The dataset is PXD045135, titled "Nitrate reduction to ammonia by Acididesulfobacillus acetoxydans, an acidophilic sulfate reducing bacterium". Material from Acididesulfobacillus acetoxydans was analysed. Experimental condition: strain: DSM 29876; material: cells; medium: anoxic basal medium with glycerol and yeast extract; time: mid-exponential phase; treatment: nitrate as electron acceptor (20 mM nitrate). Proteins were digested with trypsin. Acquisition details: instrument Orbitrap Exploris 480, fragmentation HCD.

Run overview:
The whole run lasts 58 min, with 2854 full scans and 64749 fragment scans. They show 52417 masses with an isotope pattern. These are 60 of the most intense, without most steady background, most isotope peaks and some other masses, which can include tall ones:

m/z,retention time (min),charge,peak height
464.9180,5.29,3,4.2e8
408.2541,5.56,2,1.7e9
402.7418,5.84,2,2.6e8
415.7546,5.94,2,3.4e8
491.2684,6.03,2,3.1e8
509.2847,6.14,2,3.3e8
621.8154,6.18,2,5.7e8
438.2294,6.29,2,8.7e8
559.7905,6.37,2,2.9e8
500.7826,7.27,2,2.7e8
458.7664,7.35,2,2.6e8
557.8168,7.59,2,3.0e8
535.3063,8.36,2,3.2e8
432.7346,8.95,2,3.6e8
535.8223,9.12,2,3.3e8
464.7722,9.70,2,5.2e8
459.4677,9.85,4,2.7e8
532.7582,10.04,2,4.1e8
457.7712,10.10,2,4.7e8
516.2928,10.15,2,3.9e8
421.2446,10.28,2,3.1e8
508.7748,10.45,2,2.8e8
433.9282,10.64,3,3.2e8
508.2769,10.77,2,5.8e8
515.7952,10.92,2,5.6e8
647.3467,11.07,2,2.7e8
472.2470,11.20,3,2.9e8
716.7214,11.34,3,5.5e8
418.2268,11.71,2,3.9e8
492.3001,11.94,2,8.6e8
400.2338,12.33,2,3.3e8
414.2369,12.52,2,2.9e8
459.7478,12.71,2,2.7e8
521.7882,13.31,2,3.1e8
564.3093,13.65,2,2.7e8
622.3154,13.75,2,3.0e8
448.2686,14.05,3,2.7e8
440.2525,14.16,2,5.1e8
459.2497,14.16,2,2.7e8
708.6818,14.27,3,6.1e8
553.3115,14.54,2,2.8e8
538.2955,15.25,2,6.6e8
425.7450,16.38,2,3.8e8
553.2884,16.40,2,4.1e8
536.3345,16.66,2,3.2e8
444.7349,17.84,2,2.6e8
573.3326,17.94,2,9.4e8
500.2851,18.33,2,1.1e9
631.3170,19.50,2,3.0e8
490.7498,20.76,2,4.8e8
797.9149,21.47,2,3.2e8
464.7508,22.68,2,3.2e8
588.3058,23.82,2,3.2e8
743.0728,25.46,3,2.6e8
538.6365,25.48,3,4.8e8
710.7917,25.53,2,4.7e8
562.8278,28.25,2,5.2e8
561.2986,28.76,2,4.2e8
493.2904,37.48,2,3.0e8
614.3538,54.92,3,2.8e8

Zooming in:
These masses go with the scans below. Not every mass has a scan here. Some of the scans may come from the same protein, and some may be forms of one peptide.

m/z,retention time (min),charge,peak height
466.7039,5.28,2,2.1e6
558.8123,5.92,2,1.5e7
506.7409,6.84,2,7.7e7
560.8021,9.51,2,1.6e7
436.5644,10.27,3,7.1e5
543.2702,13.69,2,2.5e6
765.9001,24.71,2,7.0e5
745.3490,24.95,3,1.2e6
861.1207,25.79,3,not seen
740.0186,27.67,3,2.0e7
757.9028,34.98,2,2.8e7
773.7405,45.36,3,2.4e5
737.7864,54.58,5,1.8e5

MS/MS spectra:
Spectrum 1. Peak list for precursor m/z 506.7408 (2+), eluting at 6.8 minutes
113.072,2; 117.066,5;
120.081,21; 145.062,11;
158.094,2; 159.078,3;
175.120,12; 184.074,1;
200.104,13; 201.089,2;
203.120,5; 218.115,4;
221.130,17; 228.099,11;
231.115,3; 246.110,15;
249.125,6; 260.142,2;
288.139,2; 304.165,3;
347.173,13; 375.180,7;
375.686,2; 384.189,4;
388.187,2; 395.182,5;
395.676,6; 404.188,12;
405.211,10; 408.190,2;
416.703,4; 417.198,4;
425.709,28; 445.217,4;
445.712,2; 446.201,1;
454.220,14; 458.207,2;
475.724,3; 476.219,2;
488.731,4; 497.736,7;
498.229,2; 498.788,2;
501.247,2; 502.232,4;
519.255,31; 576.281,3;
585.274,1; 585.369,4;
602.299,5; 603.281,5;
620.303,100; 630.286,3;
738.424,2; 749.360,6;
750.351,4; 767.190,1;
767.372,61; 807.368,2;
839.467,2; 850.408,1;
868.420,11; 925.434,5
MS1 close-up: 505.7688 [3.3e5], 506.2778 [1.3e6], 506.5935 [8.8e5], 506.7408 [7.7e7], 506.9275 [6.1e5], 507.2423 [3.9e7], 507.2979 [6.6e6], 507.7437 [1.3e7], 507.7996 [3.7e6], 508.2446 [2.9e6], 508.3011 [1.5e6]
Fragment assignments: 175.120 = y1 +R; 304.165 = y2 +E; 405.211 = y3 +T; 519.255 = y4 +N; 620.303 = y5 +T; 767.372 = y6 +F; 384.189 = y6^2; 868.420 = y7 +T; 925.434 = y8 +G; 145.062 = b2 +SG; 246.110 = b3 +T; 158.094 = y1-NH3; 388.187 = y3-NH3; 501.247 = y4-H2O; 502.232 = y4-NH3; 603.281 = y5-NH3; 749.360 = y6-H2O; 750.351 = y6-NH3; 375.180 = y6-H2O^2; 850.408 = y7-H2O; 425.709 = y7-H2O^2; 454.220 = y8-H2O^2; 228.099 = b3-H2O; 476.219 = b5-H2O; 117.066 = a2; 218.115 = a3; 497.736 = precursor-H2O^2; 498.229 = precursor-NH3^2; 159.078 = internal GT; 221.130 = internal TF-CO; 231.115 = internal TF-H2O; 249.125 = internal TF; 120.081 = F immonium
Shortlist:
#1 SGTFTNTER, almost certain
From: Formate dehydrogenase (DEACI_0613, A0A8S0WMR2)

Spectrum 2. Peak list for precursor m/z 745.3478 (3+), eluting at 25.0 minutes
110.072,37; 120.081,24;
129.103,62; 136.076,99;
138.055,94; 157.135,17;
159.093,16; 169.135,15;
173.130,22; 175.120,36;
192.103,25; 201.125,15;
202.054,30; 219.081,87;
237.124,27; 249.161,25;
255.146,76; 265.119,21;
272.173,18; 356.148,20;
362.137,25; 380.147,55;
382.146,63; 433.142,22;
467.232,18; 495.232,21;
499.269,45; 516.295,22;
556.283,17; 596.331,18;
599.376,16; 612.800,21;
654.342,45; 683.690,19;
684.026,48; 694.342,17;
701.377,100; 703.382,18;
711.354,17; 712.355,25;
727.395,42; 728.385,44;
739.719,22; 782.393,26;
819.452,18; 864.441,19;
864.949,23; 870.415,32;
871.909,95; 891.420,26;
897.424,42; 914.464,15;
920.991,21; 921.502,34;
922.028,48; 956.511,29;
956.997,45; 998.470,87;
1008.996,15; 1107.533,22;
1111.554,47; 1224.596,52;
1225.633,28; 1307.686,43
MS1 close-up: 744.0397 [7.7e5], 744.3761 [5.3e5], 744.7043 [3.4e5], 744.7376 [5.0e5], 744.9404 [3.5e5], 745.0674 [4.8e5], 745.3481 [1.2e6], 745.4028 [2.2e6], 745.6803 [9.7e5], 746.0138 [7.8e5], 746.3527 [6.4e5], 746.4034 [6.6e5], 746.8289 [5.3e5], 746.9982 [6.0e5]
Fragment assignments: 175.120 = y1 +R; 596.331 = y5; 711.354 = y6 +D; 782.393 = y7 +A; 897.424 = y8 +D; 998.470 = y9 +T; 1111.554 = y10 +L; 556.283 = y10^2; 1307.686 = y12 +PV; 654.342 = y12^2; 870.415 = y16^2; 219.081 = b2 +AM[Oxidation]; 382.146 = b3 +Y; 495.232 = b4 +I; 467.232 = a4; 433.142 = internal MGED; 110.072 = H immonium; 136.076 = Y immonium
Shortlist:
#1 AM[Oxidation]YIMGEDPVLTDADANHVR, almost certain
From: Formate dehydrogenase (DEACI_0613, A0A8S0WMR2)

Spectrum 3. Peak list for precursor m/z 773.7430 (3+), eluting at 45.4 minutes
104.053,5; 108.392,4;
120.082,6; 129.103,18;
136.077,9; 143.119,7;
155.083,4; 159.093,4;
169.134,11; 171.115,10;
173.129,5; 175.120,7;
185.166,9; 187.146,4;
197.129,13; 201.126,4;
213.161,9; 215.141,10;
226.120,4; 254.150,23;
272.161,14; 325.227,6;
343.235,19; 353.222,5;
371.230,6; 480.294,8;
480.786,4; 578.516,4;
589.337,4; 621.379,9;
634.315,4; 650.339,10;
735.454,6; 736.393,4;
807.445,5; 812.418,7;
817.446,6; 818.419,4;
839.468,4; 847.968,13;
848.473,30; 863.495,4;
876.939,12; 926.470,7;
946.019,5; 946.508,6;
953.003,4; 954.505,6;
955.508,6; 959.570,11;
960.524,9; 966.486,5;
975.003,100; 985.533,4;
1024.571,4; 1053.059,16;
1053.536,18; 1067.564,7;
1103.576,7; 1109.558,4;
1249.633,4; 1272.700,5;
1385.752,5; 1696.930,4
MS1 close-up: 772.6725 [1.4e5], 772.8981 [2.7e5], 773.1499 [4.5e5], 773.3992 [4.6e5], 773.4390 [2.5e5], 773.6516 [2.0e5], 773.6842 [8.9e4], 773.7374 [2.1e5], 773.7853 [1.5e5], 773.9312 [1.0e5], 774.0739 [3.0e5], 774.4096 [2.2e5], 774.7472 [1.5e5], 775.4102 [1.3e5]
Fragment assignments: 175.120 = y1 +R; 812.418 = y14^2; 876.939 = y15^2 +E; 926.470 = y16^2 +V; 975.003 = y17^2 +P; 1053.059 = y19^2 +GV; 1103.576 = y20^2 +T; 215.141 = b2 +LT; 272.161 = b3 +G; 371.230 = b4 +V; 966.486 = y17-NH3^2; 197.129 = b2-H2O; 254.150 = b3-H2O; 353.222 = b4-H2O; 807.445 = b8-H2O; 187.146 = a2; 343.235 = a4; 104.053 = M immonium; 136.077 = Y immonium
Shortlist:
#1 LTGVPVEEMLEAARIYATAER, highly likely
From: Formate dehydrogenase (DEACI_0613, A0A8S0WMR2)

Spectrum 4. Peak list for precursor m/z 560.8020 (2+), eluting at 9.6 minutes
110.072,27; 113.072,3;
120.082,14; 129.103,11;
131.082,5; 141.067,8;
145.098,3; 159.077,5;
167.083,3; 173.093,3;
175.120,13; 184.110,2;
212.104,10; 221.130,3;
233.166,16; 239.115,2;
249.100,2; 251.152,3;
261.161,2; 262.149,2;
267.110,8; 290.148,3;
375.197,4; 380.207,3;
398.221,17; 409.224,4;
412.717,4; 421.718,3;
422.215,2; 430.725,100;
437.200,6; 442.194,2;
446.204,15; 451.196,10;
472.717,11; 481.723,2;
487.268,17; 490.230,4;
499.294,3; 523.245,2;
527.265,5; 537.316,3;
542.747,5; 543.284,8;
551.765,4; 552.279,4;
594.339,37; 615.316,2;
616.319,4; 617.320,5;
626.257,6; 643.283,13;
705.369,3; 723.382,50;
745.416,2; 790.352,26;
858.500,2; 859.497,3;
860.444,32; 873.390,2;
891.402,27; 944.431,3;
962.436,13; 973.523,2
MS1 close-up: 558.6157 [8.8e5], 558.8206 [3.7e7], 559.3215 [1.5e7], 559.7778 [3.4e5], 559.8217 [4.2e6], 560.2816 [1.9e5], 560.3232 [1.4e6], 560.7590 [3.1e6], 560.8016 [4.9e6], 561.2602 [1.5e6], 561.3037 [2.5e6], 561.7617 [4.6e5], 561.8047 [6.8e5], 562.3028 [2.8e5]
Fragment assignments: 175.120 = y1 +R; 262.149 = y2 +S; 409.224 = y3 +F; 537.316 = y4 +K; 594.339 = y5 +G; 723.382 = y6 +E; 860.444 = y7 +H; 430.725 = y7^2; 973.523 = y8 +L; 487.268 = y8^2; 261.161 = b2 +FL; 398.221 = b3 +H; 527.265 = b4 +E; 705.369 = y6-H2O; 422.215 = y7-NH3^2; 380.207 = b3-H2O; 421.718 = b7-NH3^2; 233.166 = a2; 239.115 = internal HE-CO; 249.100 = internal HE-H2O; 251.152 = internal LH; 267.110 = internal HE; 110.072 = H immonium; 120.082 = F immonium
Shortlist:
#1 FLHEGKFSR, almost certain
From: Formate dehydrogenase (DEACI_0613, A0A8S0WMR2)

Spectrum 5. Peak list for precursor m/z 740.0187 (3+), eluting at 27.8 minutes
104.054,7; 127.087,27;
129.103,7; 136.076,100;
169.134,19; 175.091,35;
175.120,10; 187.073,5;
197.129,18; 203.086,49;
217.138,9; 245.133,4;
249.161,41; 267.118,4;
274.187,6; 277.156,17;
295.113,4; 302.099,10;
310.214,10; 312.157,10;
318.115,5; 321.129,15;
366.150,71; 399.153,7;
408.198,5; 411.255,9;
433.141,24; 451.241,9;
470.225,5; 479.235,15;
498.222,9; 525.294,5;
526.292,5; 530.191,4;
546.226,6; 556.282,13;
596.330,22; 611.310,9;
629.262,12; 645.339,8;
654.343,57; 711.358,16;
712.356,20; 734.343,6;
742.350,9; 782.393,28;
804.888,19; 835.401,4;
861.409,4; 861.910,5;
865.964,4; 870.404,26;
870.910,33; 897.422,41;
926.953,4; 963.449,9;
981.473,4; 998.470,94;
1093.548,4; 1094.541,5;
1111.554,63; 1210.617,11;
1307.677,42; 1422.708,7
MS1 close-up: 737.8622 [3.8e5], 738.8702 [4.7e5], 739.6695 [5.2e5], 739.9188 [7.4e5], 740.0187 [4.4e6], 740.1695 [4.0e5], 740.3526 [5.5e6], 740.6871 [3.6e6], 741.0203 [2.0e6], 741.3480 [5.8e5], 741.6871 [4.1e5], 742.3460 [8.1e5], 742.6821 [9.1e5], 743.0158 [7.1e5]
Against scan 2, this peptide measures about 15.99 Da lighter. The peaks in common include scan 2's y7, y8, y9, y10, y10^2, y12, y12^2 and y16^2. Shifted by that mass: scan 2's b3 to 366.150, b4 to 479.235.
Fragment assignments: 175.120 = y1 +R; 274.187 = y2 +V; 525.294 = y4 +NH; 596.330 = y5 +A; 711.358 = y6 +D; 782.393 = y7 +A; 897.422 = y8 +D; 998.470 = y9 +T; 1111.554 = y10 +L; 556.282 = y10^2; 1210.617 = y11 +V; 1307.677 = y12 +P; 654.343 = y12^2; 1422.708 = y13 +D; 804.888 = y15^2 +GE; 870.404 = y16^2 +M; 926.953 = y17^2 +I; 203.086 = b2 +AM; 366.150 = b3 +Y; 479.235 = b4 +I; 1093.548 = y10-H2O; 645.339 = y12-H2O^2; 861.409 = y16-H2O^2; 175.091 = a2; 451.241 = a4; 734.343 = precursor-NH3^3; 169.134 = internal PV-CO; 187.073 = internal GE; 197.129 = internal PV; 217.138 = internal IM-CO; 245.133 = internal IM; 249.161 = internal YI-CO; 267.118 = internal MY-CO; 277.156 = internal YI; 295.113 = internal MY; 302.099 = internal GED; 310.214 = internal PVL; 312.157 = internal DPV; 318.115 = internal MGE; 399.153 = internal GEDP; 408.198 = internal MYI; 433.141 = internal MGED; 526.292 = internal PVLTD; 104.054 = M immonium; 136.076 = Y immonium; 861.910 = y16-H2O^2+i; 870.910 = y16^2+i
Shortlist:
#1 AMYIMGEDPVLTDADANHVR, almost certain
From: Formate dehydrogenase (DEACI_0613, A0A8S0WMR2)

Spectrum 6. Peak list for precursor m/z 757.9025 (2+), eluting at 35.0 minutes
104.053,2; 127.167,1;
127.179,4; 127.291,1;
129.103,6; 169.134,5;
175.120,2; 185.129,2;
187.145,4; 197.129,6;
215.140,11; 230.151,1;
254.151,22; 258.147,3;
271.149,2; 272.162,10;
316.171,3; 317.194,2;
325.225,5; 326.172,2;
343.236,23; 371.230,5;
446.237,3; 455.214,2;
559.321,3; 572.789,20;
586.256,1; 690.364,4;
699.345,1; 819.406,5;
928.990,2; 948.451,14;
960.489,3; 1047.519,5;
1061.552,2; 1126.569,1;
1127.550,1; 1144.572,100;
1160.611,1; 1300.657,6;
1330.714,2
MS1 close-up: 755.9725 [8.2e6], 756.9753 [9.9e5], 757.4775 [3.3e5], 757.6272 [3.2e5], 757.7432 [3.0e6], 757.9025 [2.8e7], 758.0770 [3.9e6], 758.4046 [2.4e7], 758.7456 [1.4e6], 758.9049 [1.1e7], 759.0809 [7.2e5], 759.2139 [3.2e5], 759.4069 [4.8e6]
Relative to scan 3, this peptide measures about 804.42 Da lighter. Shared peaks include scan 3's b2, b3, b4 and y1. Shifted by that mass, divided by the ion's charge: that scan's y17^2 to 572.789 (y10^2 here).
Fragment assignments: 175.120 = y1 +R; 317.194 = y3 +AA; 446.237 = y4 +E; 559.321 = y5 +L; 690.364 = y6 +M; 819.406 = y7 +E; 948.451 = y8 +E; 1047.519 = y9 +V; 1144.572 = y10 +P; 572.789 = y10^2; 1300.657 = y12 +GV; 215.140 = b2 +LT; 272.162 = b3 +G; 371.230 = b4 +V; 1126.569 = y10-H2O; 1127.550 = y10-NH3; 197.129 = b2-H2O; 254.151 = b3-H2O; 187.145 = a2; 343.236 = a4; 258.147 = internal TGV; 326.172 = internal PVE; 455.214 = internal PVEE; 586.256 = internal PVEEM; 699.345 = internal PVEEML; 104.053 = M immonium
Shortlist:
#1 LTGVPVEEMLEAAR, almost certain
From: Formate dehydrogenase (DEACI_0613, A0A8S0WMR2)
Likely interfering peptide: IAMVPMANLGLVTPEGSWTKR (3+), giving 185.129 = b2; 316.171 = b3; 960.489 = y8; 1160.611 = y10; 1330.714 = y12

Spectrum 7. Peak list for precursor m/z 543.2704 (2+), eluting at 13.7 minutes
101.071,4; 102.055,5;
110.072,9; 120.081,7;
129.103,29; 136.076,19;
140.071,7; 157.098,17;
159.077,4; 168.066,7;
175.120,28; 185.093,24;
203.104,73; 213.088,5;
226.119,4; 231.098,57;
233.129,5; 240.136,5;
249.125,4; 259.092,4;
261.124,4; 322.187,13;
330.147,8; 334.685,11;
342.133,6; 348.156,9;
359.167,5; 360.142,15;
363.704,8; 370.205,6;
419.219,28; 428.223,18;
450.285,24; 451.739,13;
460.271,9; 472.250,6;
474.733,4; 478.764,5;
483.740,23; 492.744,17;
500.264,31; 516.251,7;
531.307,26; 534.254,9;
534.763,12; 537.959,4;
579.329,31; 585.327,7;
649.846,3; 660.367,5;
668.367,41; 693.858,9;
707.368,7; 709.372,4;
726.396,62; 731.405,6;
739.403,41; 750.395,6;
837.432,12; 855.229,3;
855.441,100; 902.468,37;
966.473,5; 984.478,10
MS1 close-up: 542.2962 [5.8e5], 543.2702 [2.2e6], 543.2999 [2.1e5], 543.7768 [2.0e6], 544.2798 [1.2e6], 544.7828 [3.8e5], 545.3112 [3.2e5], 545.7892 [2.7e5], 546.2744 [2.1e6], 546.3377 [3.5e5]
Fragment assignments: 175.120 = y1 +R; 322.187 = y2 +F; 450.285 = y3 +K; 579.329 = y4 +E; 726.396 = y5 +F; 363.704 = y5^2; 855.441 = y6 +E; 428.223 = y6^2; 984.478 = y7 +E; 492.744 = y7^2; 231.098 = b2 +TE; 360.142 = b3 +E; 709.372 = y5-NH3; 837.432 = y6-H2O; 419.219 = y6-H2O^2; 966.473 = y7-H2O; 483.740 = y7-H2O^2; 213.088 = b2-H2O; 342.133 = b3-H2O; 203.104 = a2; 259.092 = internal EE; 102.055 = E immonium; 120.081 = F immonium
Shortlist:
#1 TEEFEKFR, almost certain
From: Formate dehydrogenase (DEACI_0613, A0A8S0WMR2)
Likely interfering peptide: SPYAHAWVR (2+), giving 185.093 = b2; 348.156 = b3; 460.271 = y3; 531.307 = y4; 668.367 = y5; 739.403 = y6; 902.468 = y7

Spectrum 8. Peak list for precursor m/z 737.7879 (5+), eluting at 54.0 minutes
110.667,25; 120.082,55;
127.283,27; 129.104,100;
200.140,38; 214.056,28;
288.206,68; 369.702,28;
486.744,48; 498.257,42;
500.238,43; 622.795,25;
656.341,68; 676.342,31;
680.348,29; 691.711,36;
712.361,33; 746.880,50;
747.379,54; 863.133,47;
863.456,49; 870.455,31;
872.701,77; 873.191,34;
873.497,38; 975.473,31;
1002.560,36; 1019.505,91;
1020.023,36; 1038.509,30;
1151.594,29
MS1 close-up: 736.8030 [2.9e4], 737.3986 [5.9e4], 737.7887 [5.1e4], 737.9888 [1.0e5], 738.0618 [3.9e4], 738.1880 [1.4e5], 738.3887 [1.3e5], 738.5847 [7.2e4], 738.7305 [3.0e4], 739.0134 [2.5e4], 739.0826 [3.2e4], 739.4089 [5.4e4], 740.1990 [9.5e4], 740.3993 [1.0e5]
Fragment assignments: 288.206 = y2 +LR; 1002.560 = y9; 746.880 = y13^2; 498.257 = y13^3; 1019.505 = y18^2; 863.133 = y23^3; 200.140 = b2 +AK; 676.342 = b6; 500.238 = b8^2 +WH; 120.082 = F immonium; 747.379 = y13^2+i
Shortlist:
#1 AKFEEAWHVPLNPKPGFMIPDMFEAAISKDLR, highly likely
From: Formate dehydrogenase (DEACI_0613, A0A8S0WMR2)

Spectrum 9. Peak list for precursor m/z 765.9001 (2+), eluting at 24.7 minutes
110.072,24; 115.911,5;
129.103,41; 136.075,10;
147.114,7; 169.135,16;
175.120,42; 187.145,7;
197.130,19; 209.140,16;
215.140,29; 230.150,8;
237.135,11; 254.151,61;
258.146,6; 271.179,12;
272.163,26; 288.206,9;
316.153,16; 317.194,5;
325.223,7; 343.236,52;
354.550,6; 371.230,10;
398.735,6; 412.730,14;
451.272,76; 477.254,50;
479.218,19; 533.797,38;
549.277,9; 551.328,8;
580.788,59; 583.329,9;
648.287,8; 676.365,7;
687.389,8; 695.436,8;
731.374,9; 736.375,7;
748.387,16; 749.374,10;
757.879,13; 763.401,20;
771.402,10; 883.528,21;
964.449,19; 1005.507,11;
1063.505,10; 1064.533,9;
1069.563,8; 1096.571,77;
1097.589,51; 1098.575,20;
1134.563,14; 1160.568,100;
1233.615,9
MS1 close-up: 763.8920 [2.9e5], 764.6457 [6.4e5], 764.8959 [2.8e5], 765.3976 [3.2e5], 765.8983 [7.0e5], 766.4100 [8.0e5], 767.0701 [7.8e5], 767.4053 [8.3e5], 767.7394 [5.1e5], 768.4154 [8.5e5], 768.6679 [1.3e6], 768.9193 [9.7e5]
Compared with scan 6, the neutral mass is about 16.00 Da heavier. Shared peaks include that scan's b2, b3, b4, y1 and y3. Moved by the same mass, divided by the ion's charge: that scan's y8 to 964.449, y9 to 1063.505, y10 to 1160.568, y10^2 to 580.788.
Fragment assignments: 175.120 = y1 +R; 317.194 = y3 +AA; 964.449 = y8; 1063.505 = y9 +V; 1160.568 = y10 +P; 580.788 = y10^2; 215.140 = b2 +LT; 272.163 = b3 +G; 371.230 = b4 +V; 771.402 = y7-CH4SO; 1096.571 = y10-CH4SO; 197.130 = b2-H2O; 254.151 = b3-H2O; 187.145 = a2; 343.236 = a4; 258.146 = internal TGV
Shortlist:
#1 LTGVPVEEM[Oxidation]LEAAR, almost certain
From: Formate dehydrogenase (DEACI_0613, A0A8S0WMR2)

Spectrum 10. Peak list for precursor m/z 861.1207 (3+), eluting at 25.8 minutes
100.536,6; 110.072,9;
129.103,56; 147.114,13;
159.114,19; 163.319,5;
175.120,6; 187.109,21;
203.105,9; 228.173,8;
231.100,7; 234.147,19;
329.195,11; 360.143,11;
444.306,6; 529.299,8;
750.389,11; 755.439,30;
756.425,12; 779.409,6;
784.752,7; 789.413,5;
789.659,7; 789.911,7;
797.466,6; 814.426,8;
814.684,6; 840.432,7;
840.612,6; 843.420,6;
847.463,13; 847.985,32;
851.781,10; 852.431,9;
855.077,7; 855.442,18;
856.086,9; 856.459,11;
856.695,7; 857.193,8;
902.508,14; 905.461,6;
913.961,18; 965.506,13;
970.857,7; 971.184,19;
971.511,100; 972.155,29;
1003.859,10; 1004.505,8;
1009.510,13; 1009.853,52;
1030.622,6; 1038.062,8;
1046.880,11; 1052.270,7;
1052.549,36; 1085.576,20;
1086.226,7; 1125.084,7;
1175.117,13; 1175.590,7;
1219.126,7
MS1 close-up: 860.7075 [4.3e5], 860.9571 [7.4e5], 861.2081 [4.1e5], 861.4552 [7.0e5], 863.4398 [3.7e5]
Fragment assignments: 147.114 = y1 +K; 234.147 = y2 +S; 755.439 = y7; 902.508 = y8 +F; 231.100 = b2 +TE; 360.143 = b3 +E; 840.432 = b13^2; 913.961 = b14^2 +F; 1125.084 = b18^2; 129.103 = y1-H2O; 905.461 = b14-NH3^2; 203.105 = a2; 855.442 = precursor-NH3^3
Shortlist:
#1 TEEFEKFREQVQKFPPEVVSK, highly likely
From: Formate dehydrogenase (DEACI_0613, A0A8S0WMR2)

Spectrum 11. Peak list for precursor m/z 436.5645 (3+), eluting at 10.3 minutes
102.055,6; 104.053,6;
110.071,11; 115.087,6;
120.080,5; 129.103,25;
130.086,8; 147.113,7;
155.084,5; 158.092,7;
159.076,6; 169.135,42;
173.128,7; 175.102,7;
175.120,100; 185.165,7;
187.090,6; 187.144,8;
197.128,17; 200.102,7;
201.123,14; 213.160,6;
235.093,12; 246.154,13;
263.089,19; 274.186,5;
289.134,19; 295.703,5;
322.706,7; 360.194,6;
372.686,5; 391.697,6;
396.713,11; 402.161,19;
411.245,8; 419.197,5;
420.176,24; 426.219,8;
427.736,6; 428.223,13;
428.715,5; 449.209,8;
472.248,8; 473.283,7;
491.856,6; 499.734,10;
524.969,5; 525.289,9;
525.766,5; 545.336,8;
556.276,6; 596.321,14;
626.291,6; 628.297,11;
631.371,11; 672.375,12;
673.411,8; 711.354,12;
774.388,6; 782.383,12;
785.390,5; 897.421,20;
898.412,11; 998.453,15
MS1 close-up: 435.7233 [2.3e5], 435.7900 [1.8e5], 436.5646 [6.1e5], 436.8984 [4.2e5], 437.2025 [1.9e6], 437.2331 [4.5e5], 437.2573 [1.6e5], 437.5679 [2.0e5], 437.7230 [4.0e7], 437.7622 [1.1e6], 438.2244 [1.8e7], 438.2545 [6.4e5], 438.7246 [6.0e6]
Against scan 5, the neutral mass is about 910.36 Da lighter. Shared peaks include that scan's y1, y2, y4, y5, y6, y7, y9 and y10^2.
Fragment assignments: 175.120 = y1 +R; 274.186 = y2 +V; 411.245 = y3 +H; 525.289 = y4 +N; 596.321 = y5 +A; 711.354 = y6 +D; 782.383 = y7 +A; 391.697 = y7^2; 449.209 = y8^2 +D; 998.453 = y9 +T; 499.734 = y9^2; 556.276 = y10^2 +L; 197.128 = b2 +PV; 897.421 = b9; 158.092 = y1-NH3; 169.135 = a2; 185.165 = internal VL-CO; 213.160 = internal VL; 110.071 = H immonium
Shortlist:
#1 PVLTDADANHVR, almost certain
From: Formate dehydrogenase (DEACI_0613, A0A8S0WMR2)

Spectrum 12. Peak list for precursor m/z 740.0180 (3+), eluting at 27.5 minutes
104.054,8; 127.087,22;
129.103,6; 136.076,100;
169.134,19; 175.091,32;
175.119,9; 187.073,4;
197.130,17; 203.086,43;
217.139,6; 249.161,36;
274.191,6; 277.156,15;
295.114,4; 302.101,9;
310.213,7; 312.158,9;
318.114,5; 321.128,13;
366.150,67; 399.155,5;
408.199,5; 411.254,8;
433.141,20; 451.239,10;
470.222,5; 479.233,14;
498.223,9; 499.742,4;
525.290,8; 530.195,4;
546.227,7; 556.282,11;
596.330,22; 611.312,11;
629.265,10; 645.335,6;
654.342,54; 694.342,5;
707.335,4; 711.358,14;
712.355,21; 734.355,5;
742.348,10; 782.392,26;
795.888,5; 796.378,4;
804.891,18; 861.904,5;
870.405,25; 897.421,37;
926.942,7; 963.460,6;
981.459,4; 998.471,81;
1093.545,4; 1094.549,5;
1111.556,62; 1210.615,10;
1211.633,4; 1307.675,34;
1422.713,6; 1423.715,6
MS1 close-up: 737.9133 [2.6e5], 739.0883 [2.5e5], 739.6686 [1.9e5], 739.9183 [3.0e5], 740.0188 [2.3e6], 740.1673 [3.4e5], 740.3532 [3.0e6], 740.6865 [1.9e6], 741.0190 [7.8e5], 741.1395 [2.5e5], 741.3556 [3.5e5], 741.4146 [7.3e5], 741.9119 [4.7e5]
Same precursor as scan 5 and at about the same time. Recurring here: that scan's y10^2, y11, y12, y12^2, y13, y15^2, y16^2 and y17^2.
Fragment assignments: 175.119 = y1 +R; 274.191 = y2 +V; 411.254 = y3 +H; 525.290 = y4 +N; 596.330 = y5 +A; 711.358 = y6 +D; 782.392 = y7 +A; 897.421 = y8 +D; 998.471 = y9 +T; 499.742 = y9^2; 1111.556 = y10 +L; 556.282 = y10^2; 1210.615 = y11 +V; 1307.675 = y12 +P; 654.342 = y12^2; 1422.713 = y13 +D; 804.891 = y15^2 +GE; 870.405 = y16^2 +M; 926.942 = y17^2 +I; 203.086 = b2 +AM; 366.150 = b3 +Y; 479.233 = b4 +I; 694.342 = y6-NH3; 981.459 = y9-NH3; 1093.545 = y10-H2O; 1094.549 = y10-NH3; 645.335 = y12-H2O^2; 795.888 = y15-H2O^2; 796.378 = y15-NH3^2; 861.904 = y16-NH3^2; 175.091 = a2; 451.239 = a4; 734.355 = precursor-NH3^3; 169.134 = internal PV-CO; 187.073 = internal GE; 197.130 = internal PV; 249.161 = internal YI-CO; 277.156 = internal YI; 295.114 = internal MY; 302.101 = internal GED; 310.213 = internal PVL; 312.158 = internal DPV; 318.114 = internal MGE; 399.155 = internal GEDP; 408.199 = internal MYI; 433.141 = internal MGED; 104.054 = M immonium; 136.076 = Y immonium; 1423.715 = y13+i
Shortlist:
#1 AMYIMGEDPVLTDADANHVR, almost certain
From: Formate dehydrogenase (DEACI_0613, A0A8S0WMR2)

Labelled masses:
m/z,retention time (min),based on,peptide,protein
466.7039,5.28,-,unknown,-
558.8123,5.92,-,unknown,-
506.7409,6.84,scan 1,SGTFTNTER,Formate dehydrogenase (A0A8S0WMR2)
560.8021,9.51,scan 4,FLHEGKFSR,Formate dehydrogenase (A0A8S0WMR2)
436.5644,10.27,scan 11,PVLTDADANHVR,Formate dehydrogenase (A0A8S0WMR2)
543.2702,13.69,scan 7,TEEFEKFR,Formate dehydrogenase (A0A8S0WMR2)
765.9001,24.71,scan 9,LTGVPVEEM[Oxidation]LEAAR,Formate dehydrogenase (A0A8S0WMR2)
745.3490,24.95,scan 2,AM[Oxidation]YIMGEDPVLTDADANHVR,Formate dehydrogenase (A0A8S0WMR2)
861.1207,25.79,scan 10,TEEFEKFREQVQKFPPEVVSK,Formate dehydrogenase (A0A8S0WMR2)
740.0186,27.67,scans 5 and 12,AMYIMGEDPVLTDADANHVR,Formate dehydrogenase (A0A8S0WMR2)
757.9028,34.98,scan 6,LTGVPVEEMLEAAR,Formate dehydrogenase (A0A8S0WMR2)
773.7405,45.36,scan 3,LTGVPVEEMLEAARIYATAER,Formate dehydrogenase (A0A8S0WMR2)
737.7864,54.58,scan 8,AKFEEAWHVPLNPKPGFMIPDMFEAAISKDLR,Formate dehydrogenase (A0A8S0WMR2)

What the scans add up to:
- Scans 1, 2, 3, 4, 5, 6, 7, 8, 9, 10, 11 and 12: 9 peptides of Formate dehydrogenase (DEACI_0613, A0A8S0WMR2). These scans cover residues 105-146, 220-271, 307-315 and 394-402 of its 535 residues.